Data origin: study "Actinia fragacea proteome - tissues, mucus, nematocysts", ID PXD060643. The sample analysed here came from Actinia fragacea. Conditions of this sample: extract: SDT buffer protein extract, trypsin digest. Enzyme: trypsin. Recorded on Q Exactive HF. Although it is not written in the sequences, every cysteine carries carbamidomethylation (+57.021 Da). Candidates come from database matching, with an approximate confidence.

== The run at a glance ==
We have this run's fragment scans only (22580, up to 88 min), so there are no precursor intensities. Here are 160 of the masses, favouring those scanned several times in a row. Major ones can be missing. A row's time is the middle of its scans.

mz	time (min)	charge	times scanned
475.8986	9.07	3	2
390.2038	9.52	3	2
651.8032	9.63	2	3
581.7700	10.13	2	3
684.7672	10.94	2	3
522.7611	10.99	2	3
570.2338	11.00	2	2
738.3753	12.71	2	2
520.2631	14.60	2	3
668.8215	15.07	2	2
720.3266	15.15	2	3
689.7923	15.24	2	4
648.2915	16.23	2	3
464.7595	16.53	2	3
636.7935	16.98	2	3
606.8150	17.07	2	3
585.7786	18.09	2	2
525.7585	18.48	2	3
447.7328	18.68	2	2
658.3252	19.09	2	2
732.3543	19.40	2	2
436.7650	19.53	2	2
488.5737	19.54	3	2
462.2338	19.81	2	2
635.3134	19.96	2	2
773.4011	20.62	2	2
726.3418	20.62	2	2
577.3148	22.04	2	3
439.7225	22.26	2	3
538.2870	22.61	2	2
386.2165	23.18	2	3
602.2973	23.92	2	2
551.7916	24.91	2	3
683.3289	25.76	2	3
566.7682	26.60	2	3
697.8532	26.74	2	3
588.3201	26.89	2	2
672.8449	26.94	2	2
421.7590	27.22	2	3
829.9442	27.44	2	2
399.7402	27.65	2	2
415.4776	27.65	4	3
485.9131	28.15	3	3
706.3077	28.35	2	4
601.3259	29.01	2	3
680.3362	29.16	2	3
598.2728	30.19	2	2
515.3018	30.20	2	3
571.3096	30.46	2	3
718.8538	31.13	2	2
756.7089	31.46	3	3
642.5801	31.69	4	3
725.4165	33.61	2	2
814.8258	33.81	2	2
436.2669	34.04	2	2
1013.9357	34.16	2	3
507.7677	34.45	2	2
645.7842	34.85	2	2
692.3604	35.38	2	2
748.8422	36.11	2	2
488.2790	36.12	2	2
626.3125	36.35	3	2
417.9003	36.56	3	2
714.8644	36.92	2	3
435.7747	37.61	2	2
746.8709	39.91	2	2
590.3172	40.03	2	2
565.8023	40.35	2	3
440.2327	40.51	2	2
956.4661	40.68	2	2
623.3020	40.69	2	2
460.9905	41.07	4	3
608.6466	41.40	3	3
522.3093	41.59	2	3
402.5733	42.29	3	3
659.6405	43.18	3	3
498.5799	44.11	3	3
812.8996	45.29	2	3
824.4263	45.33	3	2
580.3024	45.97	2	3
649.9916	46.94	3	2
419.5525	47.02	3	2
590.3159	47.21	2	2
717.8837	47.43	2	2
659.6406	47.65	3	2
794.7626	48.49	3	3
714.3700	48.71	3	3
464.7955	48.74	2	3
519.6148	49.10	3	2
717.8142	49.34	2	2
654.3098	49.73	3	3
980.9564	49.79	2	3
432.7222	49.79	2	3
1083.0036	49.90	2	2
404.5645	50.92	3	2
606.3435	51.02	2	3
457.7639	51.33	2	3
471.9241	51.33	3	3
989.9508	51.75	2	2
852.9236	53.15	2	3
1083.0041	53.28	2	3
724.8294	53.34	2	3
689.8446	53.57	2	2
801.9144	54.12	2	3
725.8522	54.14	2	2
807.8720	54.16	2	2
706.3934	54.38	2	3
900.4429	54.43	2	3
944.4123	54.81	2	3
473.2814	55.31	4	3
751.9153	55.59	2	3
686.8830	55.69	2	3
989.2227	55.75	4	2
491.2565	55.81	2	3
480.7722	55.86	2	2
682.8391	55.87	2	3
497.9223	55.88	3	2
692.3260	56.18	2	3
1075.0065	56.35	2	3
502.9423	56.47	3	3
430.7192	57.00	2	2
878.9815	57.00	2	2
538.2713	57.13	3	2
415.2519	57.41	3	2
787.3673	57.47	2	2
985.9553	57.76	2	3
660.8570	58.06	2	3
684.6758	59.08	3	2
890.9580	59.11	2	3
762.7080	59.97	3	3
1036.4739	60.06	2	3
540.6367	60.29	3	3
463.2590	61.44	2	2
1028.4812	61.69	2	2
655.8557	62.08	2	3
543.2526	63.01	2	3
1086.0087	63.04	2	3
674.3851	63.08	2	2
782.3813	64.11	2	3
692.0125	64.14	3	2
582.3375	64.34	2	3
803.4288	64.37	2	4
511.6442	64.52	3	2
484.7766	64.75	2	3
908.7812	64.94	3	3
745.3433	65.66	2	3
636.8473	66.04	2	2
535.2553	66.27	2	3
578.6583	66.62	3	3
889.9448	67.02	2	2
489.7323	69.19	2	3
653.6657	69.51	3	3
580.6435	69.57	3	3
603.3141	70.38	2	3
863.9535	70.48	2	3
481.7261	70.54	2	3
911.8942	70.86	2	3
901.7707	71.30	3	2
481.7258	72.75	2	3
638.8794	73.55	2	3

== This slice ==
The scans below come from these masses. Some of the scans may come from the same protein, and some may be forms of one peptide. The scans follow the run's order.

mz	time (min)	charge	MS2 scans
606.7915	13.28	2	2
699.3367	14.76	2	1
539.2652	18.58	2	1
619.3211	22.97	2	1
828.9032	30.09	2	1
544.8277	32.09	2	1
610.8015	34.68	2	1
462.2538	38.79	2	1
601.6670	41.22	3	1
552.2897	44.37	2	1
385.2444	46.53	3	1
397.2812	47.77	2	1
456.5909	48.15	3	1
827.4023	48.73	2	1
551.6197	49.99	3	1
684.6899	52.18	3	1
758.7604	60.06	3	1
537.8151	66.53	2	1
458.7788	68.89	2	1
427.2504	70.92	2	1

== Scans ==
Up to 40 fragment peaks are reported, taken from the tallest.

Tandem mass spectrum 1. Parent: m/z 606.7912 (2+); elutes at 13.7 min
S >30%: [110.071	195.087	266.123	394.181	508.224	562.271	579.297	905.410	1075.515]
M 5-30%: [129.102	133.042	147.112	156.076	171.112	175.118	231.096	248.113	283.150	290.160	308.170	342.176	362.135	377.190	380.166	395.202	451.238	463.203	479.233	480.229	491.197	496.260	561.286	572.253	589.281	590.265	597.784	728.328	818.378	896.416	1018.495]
Peak labels:
ion	m/z
y1 +R	175.118
y7	818.378
y8 +S	905.410
y9 +I	1018.495
y10 +G	1075.515
b2 +HG	195.087
b3 +I	308.170
b4 +S	395.202
b3-H2O	290.160
b4-H2O	377.190
precursor-H2O++	597.784
internal GI	171.112
immonium H	110.071
immonium C(cam)	133.042
Top hit: HGISPSECAVR (99%)
Source protein: Betaine--homocysteine S-methyltransferase 1-like (LOC116301137, A0A6P8IGY4, Actinia tenebrosa)

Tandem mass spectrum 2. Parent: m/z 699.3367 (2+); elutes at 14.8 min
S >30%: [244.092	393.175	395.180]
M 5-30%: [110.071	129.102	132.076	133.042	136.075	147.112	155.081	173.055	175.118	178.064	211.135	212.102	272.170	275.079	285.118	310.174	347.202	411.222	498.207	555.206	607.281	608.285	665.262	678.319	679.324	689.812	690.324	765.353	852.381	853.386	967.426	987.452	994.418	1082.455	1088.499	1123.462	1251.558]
Peak labels:
ion	m/z
y1 +K	147.112
y2 +Y	310.174
y3 +T	411.222
b8	987.452
b9 +T	1088.499
b10 +Y	1251.558
y1-H2O	129.102
y7-H2O	853.386
immonium C(cam)	133.042
immonium Y	136.075
Top hit: RICPETTETYK (50%)
Source protein: Digestive cysteine proteinase 2-like (LOC116287294, A0A6P8H074, Actinia tenebrosa), if the peptide is right

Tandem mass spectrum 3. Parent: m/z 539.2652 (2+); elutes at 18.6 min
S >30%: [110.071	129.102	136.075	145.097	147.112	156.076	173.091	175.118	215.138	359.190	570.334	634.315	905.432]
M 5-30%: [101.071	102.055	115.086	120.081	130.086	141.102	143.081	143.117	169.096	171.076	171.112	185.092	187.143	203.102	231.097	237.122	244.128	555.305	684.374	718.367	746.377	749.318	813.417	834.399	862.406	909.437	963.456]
Peak labels:
ion	m/z
y1 +K	147.112
y3 +PD	359.190
y5 +FQ	634.315
y7 +AE	834.399
y8 +A	905.432
b2 +TA	173.091
b3 +A	244.128
y1-H2O	129.102
y1-NH3	130.086
a2	145.097
immonium Q	101.071
immonium E	102.055
immonium F	120.081
Top hit: TAAAEFQPDK (99%)
Source protein: Sulfide:quinone oxidoreductase, mitochondrial (LOC116300013, A0A6P8IDV2, Actinia tenebrosa)

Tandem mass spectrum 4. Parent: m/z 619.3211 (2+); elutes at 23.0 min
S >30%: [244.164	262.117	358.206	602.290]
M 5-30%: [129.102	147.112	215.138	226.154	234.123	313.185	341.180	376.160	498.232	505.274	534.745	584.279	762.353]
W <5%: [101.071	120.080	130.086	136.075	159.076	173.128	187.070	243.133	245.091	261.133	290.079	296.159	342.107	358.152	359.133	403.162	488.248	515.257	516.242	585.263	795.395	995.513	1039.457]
Peak labels: none made
Top hit: no confident match

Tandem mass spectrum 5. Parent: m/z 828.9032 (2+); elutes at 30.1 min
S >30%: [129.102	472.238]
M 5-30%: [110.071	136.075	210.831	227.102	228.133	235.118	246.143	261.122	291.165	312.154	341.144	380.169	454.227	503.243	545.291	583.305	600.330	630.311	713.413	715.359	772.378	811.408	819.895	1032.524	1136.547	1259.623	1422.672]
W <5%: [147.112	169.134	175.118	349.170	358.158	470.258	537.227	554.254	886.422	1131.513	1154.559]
Peak labels:
ion	m/z
y1 +K	147.112
y3 +GS	291.165
y5 +PD	503.243
y8 +PTA	772.378
y9 +N	886.422
y12 +PYI	1259.623
y12++	630.311
y13 +Y	1422.672
b2 +HP	235.118
b10	1154.559
y1-H2O	129.102
b3-H2O	380.169
b10-H2O	1136.547
precursor-H2O++	819.895
internal APDG	341.144
immonium H	110.071
immonium Y	136.075
Top hit: HPYPYINPTAPDGSK (95%)
Source protein: NADH dehydrogenase [ubiquinone] 1 beta subcomplex subunit 9 (LOC116296596, A0A6P8HYX0, Actinia tenebrosa)

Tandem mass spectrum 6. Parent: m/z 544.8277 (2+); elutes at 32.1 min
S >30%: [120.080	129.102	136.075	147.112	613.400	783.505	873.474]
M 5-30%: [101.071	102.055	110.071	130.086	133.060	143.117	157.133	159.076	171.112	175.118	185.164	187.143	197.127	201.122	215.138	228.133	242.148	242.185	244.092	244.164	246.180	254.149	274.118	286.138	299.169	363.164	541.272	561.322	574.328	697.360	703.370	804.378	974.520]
Peak labels:
ion	m/z
y1 +K	147.112
y2 +P	244.164
y6	613.400
y8 +GI	783.505
b2 +TG	159.076
b4 +FG	363.164
y1-H2O	129.102
y1-NH3	130.086
internal GIG	228.133
internal IGA	242.148
internal GIGA	299.169
immonium F	120.080
Top hit: TGFGIGALKPK (99%)
Source protein: CD109 antigen (LOC116299474, A0A6P8I7L3, Actinia tenebrosa)

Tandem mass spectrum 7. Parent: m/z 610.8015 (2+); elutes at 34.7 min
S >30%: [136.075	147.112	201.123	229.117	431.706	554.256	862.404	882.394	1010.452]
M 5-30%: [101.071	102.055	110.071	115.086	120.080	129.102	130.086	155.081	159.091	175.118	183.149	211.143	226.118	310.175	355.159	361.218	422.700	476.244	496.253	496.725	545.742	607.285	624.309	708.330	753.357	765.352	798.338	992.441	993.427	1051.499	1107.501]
Peak labels:
ion	m/z
y1 +K	147.112
y2 +Y	310.175
y3 +W	496.253
y4 +Q	624.309
y5 +E	753.357
y6 +E	882.394
y7 +Q	1010.452
y8 +P	1107.501
y8++	554.256
b2 +LP	211.143
y1-H2O	129.102
y1-NH3	130.086
y4-NH3	607.285
y7-H2O	992.441
y7-NH3	993.427
y7-H2O++	496.725
y8-NH3++	545.742
a2	183.149
internal PQ	226.118
internal PQE	355.159
internal PQEEQW	798.338
immonium Q	101.071
immonium E	102.055
immonium Y	136.075
immonium W	159.091
Top hit: LPQEEQWYK (99%)
Source protein: NADH dehydrogenase [ubiquinone] 1 beta subcomplex subunit 9 (LOC116296596, A0A6P8HYX0, Actinia tenebrosa)

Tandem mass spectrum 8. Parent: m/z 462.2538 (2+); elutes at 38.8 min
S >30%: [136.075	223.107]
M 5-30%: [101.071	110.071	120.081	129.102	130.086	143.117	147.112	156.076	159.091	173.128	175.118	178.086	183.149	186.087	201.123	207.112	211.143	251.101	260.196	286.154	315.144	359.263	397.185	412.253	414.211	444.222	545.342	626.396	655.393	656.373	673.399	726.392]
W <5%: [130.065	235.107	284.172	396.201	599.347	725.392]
Peak labels:
ion	m/z
y1 +K	147.112
y2 +I	260.196
y3 +V	359.263
y4 +W	545.342
y5 +Q	673.399
b2 +SY	251.101
y1-H2O	129.102
y1-NH3	130.086
y5-NH3	656.373
a2	223.107
internal WV	286.154
internal QW	315.144
internal QWV	414.211
immonium Q	101.071
immonium Y	136.075
immonium W	159.091
Top hit: SYQWVIK (99%)
Source protein: Digestive cysteine proteinase 2-like (LOC116287294, A0A6P8H074, Actinia tenebrosa)

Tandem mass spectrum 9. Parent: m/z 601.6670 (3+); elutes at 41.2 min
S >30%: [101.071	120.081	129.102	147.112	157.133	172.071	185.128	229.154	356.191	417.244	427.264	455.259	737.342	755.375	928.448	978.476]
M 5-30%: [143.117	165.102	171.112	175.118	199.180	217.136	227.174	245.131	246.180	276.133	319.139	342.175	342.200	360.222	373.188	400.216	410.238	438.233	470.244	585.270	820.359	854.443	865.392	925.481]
Peak labels:
ion	m/z
y1 +R	175.118
y4 +ASH	470.244
y5 +D	585.270
y7 +GI	755.375
y8 +V	854.443
y9 +A	925.481
b2 +LA	185.128
a2	157.133
immonium Q	101.071
Top hit: LAIAQQGPVAVGIDASHR (90%)
Source protein: Digestive cysteine proteinase 2-like (LOC116287294, A0A6P8H074, Actinia tenebrosa)

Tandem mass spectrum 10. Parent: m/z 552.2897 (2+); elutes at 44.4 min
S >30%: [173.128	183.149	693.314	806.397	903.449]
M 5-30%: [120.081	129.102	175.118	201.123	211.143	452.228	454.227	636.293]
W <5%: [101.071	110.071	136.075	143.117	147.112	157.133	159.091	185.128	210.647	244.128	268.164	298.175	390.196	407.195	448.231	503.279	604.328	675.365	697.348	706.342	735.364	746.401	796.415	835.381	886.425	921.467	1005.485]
Peak labels:
ion	m/z
y1 +R	175.118
y3 +CI	448.231
y5 +GM	636.293
y6 +G	693.314
y7 +L	806.397
y8 +P	903.449
y8++	452.228
b2 +SI	201.123
b3 +P	298.175
y8-NH3	886.425
a2	173.128
internal IP-CO	183.149
internal IP	211.143
internal PLG	268.164
Top hit: SIPLGGMCIR (99%)
Source protein: Proteasome subunit beta (LOC116299225, A0A6P8I584, Actinia tenebrosa)

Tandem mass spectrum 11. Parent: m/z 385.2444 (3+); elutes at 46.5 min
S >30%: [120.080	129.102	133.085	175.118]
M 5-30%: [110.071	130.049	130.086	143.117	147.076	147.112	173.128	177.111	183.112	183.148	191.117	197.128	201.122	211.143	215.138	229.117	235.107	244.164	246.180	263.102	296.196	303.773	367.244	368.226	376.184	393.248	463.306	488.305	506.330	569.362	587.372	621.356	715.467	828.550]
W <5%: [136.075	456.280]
Peak labels:
ion	m/z
y1 +K	147.112
y4 +DLI	488.305
y5 +V	587.372
y6 +K	715.467
y7 +L	828.550
y8++ +P	463.306
b2 +ID	229.117
y1-H2O	129.102
y1-NH3	130.086
y5-H2O	569.362
a2	201.122
internal LKVD	456.280
Top hit: IDPLKVDLIK (99%)
Source protein: Uncharacterized protein LOC116298457 isoform X1 (LOC116298457, A0A6P8ICP8, Actinia tenebrosa)

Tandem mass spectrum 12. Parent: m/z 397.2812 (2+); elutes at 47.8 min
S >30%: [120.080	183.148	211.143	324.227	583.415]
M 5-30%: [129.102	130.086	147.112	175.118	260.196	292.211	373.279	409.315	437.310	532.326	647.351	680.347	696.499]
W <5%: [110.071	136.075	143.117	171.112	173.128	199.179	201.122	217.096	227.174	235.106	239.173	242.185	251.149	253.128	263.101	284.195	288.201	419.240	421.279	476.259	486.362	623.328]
Peak labels:
ion	m/z
y1 +K	147.112
y2 +L	260.196
y3 +L	373.279
y4 +I	486.362
y5 +P	583.415
y5++	292.211
y6 +L	696.499
b2 +PL	211.143
b4 +PI	421.279
y1-H2O	129.102
y1-NH3	130.086
y2-H2O	242.185
a2	183.148
internal IL-CO	199.179
internal IL	227.174
internal LPI	324.227
internal LPIL	437.310
Top hit: PLPILLK (85%)

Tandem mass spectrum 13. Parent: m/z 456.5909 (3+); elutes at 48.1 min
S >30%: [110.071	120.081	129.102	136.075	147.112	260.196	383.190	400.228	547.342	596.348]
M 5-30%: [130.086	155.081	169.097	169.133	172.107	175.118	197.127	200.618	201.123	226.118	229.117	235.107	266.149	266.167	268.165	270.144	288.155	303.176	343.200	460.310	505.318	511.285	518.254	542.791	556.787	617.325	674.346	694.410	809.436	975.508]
Peak labels:
ion	m/z
y1 +K	147.112
y2 +L	260.196
y4 +TV	460.310
y5 +S	547.342
y6 +F	694.410
y7 +D	809.436
b6	674.346
y1-H2O	129.102
y1-NH3	130.086
internal PGL	268.165
internal STV-H2O	270.144
internal STV	288.155
internal PGLD	383.190
immonium F	120.081
immonium Y	136.075
Top hit: YKPGLDFSTVLK (99%)
Source protein: CD109 antigen (LOC116299474, A0A6P8I7L3, Actinia tenebrosa)

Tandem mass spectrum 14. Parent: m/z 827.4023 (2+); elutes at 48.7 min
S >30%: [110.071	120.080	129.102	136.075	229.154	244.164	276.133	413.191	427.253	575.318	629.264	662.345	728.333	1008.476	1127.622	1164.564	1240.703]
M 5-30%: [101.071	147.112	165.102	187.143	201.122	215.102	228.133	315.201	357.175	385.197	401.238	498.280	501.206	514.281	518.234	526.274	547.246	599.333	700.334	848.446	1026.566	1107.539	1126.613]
Peak labels:
ion	m/z
y1 +K	147.112
y2 +P	244.164
y3 +A	315.201
y5 +PY	575.318
y6 +S	662.345
y8 +SV	848.446
y9 +C	1008.476
y10 +V	1107.539
y11 +G	1164.564
b2 +VD	215.102
b5 +FQG	547.246
y1-H2O	129.102
immonium Q	101.071
immonium F	120.080
immonium Y	136.075
Top hit: VDFQGVCSVSPYAPK (99%)
Source protein: Uncharacterized protein LOC116286765 (LOC116286765, A0A6P8H0H0, Actinia tenebrosa)

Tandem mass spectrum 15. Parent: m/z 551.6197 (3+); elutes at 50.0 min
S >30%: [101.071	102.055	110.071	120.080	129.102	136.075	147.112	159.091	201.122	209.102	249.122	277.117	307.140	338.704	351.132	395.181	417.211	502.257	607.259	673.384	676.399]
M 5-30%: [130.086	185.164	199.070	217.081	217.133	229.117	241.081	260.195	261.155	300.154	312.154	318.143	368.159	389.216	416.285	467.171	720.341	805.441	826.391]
Peak labels:
ion	m/z
y1 +K	147.112
y2 +I	260.195
y4 +GV	416.285
y6 +PY	676.399
y6++	338.704
y7 +E	805.441
b2 +AH	209.102
b3 +W	395.181
b5 +PD	607.259
b6 +L	720.341
y1-H2O	129.102
y1-NH3	130.086
internal DL-CO	201.122
internal DL	229.117
internal PYG	318.143
internal PYGV	417.211
immonium Q	101.071
immonium E	102.055
immonium H	110.071
immonium Y	136.075
immonium W	159.091
Top hit: AHWPDLQEPYGVIK (99%)
Source protein: CD109 antigen (LOC116299474, A0A6P8I7L3, Actinia tenebrosa)

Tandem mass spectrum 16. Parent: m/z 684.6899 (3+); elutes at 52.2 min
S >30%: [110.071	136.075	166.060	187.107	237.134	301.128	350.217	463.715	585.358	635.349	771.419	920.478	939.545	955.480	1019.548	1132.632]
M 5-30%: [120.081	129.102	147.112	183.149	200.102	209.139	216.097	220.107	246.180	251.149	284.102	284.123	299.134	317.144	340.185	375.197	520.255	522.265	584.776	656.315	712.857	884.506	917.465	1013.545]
Peak labels:
ion	m/z
y1 +K	147.112
y2 +V	246.180
y5 +PIE	585.358
y7 +GE	771.419
y8 +I	884.506
y9 +E	1013.545
b2 +YH	301.128
b7++	463.715
b8++ +I	520.255
b9++ +E	584.776
y1-H2O	129.102
internal GEP	284.123
internal EPI	340.185
immonium H	110.071
immonium F	120.081
immonium Y	136.075
Top hit: YHLNFHNIEIGEPIEVK (99%)
Source protein: Proteasome subunit beta (LOC116299225, A0A6P8I584, Actinia tenebrosa)

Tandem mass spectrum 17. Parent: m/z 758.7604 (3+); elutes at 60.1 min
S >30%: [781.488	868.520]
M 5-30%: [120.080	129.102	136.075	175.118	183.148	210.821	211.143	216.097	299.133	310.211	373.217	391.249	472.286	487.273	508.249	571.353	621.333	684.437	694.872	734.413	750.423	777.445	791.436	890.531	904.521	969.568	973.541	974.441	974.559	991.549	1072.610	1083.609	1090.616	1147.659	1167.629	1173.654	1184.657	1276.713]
Peak labels:
ion	m/z
y1 +R	175.118
y3 +PT	373.217
y4 +V	472.286
y5 +V	571.353
y6 +L	684.437
y7 +P	781.488
y7++	391.249
y8 +S	868.520
y9 +T	969.568
y10 +N	1083.609
y11 +T	1184.657
b5	508.249
b6 +L	621.333
b7 +I	734.413
b8 +G	791.436
b9 +I	904.521
b10 +S	991.549
b11 +V	1090.616
y11-NH3	1167.629
b10-H2O	973.541
b10-H2O++	487.273
b11-H2O	1072.610
b12-H2O	1173.654
b14-H2O++	694.872
internal PL-CO	183.148
internal PL	211.143
internal TN	216.097
internal PLV	310.211
Top hit: ALEHGLIGISVTNTSPLVVPTR (90%)
Source protein: Uncharacterized protein LOC116291913 (LOC116291913, A0A6P8HGN3, Actinia tenebrosa)

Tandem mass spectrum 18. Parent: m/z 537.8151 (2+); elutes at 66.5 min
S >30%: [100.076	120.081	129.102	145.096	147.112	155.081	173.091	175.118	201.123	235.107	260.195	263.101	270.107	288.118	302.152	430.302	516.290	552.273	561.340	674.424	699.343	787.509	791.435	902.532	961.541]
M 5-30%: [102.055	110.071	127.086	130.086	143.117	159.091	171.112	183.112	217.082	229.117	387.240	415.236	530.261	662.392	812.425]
Peak labels:
ion	m/z
y1 +K	147.112
y2 +L	260.195
y4 +GL	430.302
y5 +M	561.340
y6 +L	674.424
y7 +I	787.509
y8 +D	902.532
b2 +AT	173.091
b3 +D	288.118
y1-H2O	129.102
y1-NH3	130.086
b2-H2O	155.081
b3-H2O	270.107
a2	145.096
internal GL-CO	143.117
internal GL	171.112
internal DI-CO	201.123
internal TD	217.082
internal DI	229.117
internal LMG	302.152
internal ILMG	415.236
Top hit: ATDILMGLLK (99%)
Source protein: RNA helicase (LOC116297212, A0A6P8HY08, Actinia tenebrosa)

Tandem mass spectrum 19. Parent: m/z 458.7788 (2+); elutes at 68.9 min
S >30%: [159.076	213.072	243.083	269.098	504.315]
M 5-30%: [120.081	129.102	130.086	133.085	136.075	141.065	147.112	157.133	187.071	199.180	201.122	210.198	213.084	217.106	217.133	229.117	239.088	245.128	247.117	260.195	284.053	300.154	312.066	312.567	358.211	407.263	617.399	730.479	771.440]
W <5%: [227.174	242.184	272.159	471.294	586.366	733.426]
Peak labels:
ion	m/z
y1 +K	147.112
y2 +L	260.195
y3 +F	407.263
y4 +P	504.315
y5 +L	617.399
y6 +L	730.479
b2 +DA	187.071
b3 +L	300.154
y1-H2O	129.102
y1-NH3	130.086
y2-H2O	242.184
a2	159.076
a3	272.159
internal LPF	358.211
internal LLPF	471.294
immonium F	120.081
Top hit: DALLPFLK (99%)
Source protein: Uncharacterized protein LOC116306438 (LOC116306438, A0A6P8J494, Actinia tenebrosa)

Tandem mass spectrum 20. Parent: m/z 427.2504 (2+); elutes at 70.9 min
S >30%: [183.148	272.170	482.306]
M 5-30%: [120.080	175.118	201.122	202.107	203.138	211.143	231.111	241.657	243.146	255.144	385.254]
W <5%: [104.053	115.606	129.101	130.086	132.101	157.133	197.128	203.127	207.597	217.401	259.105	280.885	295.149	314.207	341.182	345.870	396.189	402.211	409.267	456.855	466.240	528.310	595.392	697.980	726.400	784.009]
Peak labels:
ion	m/z
y1 +R	175.118
y2 +P	272.170
y3 +I	385.254
y4 +P	482.306
y4++	241.657
b2 +KN	243.146
y2-NH3	255.144
internal PI-CO	183.148
internal PI	211.143
Top hit: KNEPIPR (95%)
Source protein: Uncharacterized protein LOC116291913 (LOC116291913, A0A6P8HGN3, Actinia tenebrosa)

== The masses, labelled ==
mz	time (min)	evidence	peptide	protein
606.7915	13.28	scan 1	HGISPSECAVR	Betaine--homocysteine S-methyltransferase 1-like (A0A6P8IGY4)
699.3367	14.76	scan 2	RICPETTETYK (uncertain)	Digestive cysteine proteinase 2-like (A0A6P8H074), if the peptide is right
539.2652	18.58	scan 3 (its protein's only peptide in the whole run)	TAAAEFQPDK	Sulfide:quinone oxidoreductase, mitochondrial (A0A6P8IDV2) (rests on one peptide)
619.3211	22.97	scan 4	no label	-
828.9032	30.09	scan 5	HPYPYINPTAPDGSK	NADH dehydrogenase [ubiquinone] 1 beta subcomplex subunit 9 (A0A6P8HYX0)
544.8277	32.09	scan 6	TGFGIGALKPK	CD109 antigen (A0A6P8I7L3)
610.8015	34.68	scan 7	LPQEEQWYK	NADH dehydrogenase [ubiquinone] 1 beta subcomplex subunit 9 (A0A6P8HYX0)
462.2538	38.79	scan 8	SYQWVIK	Digestive cysteine proteinase 2-like (A0A6P8H074)
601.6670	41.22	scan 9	LAIAQQGPVAVGIDASHR	Digestive cysteine proteinase 2-like (A0A6P8H074)
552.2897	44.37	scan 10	SIPLGGMCIR	Proteasome subunit beta (A0A6P8I584)
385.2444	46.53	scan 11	IDPLKVDLIK	Uncharacterized protein LOC116298457 isoform X1 (A0A6P8ICP8)
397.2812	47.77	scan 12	PLPILLK	-
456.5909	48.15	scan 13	YKPGLDFSTVLK	CD109 antigen (A0A6P8I7L3)
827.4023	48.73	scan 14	VDFQGVCSVSPYAPK	Uncharacterized protein LOC116286765 (A0A6P8H0H0)
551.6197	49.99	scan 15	AHWPDLQEPYGVIK	CD109 antigen (A0A6P8I7L3)
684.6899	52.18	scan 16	YHLNFHNIEIGEPIEVK	Proteasome subunit beta (A0A6P8I584)
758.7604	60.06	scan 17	ALEHGLIGISVTNTSPLVVPTR	Uncharacterized protein LOC116291913 (A0A6P8HGN3)
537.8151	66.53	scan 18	ATDILMGLLK	RNA helicase (A0A6P8HY08)
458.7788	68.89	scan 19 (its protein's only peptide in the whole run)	DALLPFLK	Uncharacterized protein LOC116306438 (A0A6P8J494) (rests on one peptide)
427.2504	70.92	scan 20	KNEPIPR	Uncharacterized protein LOC116291913 (A0A6P8HGN3)

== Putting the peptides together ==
- Scans 5 and 7: 2 peptides of NADH dehydrogenase [ubiquinone] 1 beta subcomplex subunit 9 (LOC116296596, A0A6P8HYX0, Actinia tenebrosa). These scans cover residues 79-93 and 108-116 of its 127 residues.
- Scans 6, 13 and 15: 3 peptides of CD109 antigen (LOC116299474, A0A6P8I7L3, Actinia tenebrosa). These scans cover residues 173-186, 356-367 and 753-763 of its 1492 residues.
- Scans 8 and 9: 2 peptides of Digestive cysteine proteinase 2-like (LOC116287294, A0A6P8H074, Actinia tenebrosa). These scans cover residues 410-416 and 463-480 of its 556 residues. Scan 2 may belong here too.
- Scans 10 and 16: 2 peptides of Proteasome subunit beta (LOC116299225, A0A6P8I584, Actinia tenebrosa). These scans cover residues 89-105 and 141-150 of its 228 residues.
- Scans 17 and 20: 2 peptides of Uncharacterized protein LOC116291913 (LOC116291913, A0A6P8HGN3, Actinia tenebrosa). These scans cover residues 157-178 and 221-227 of its 388 residues.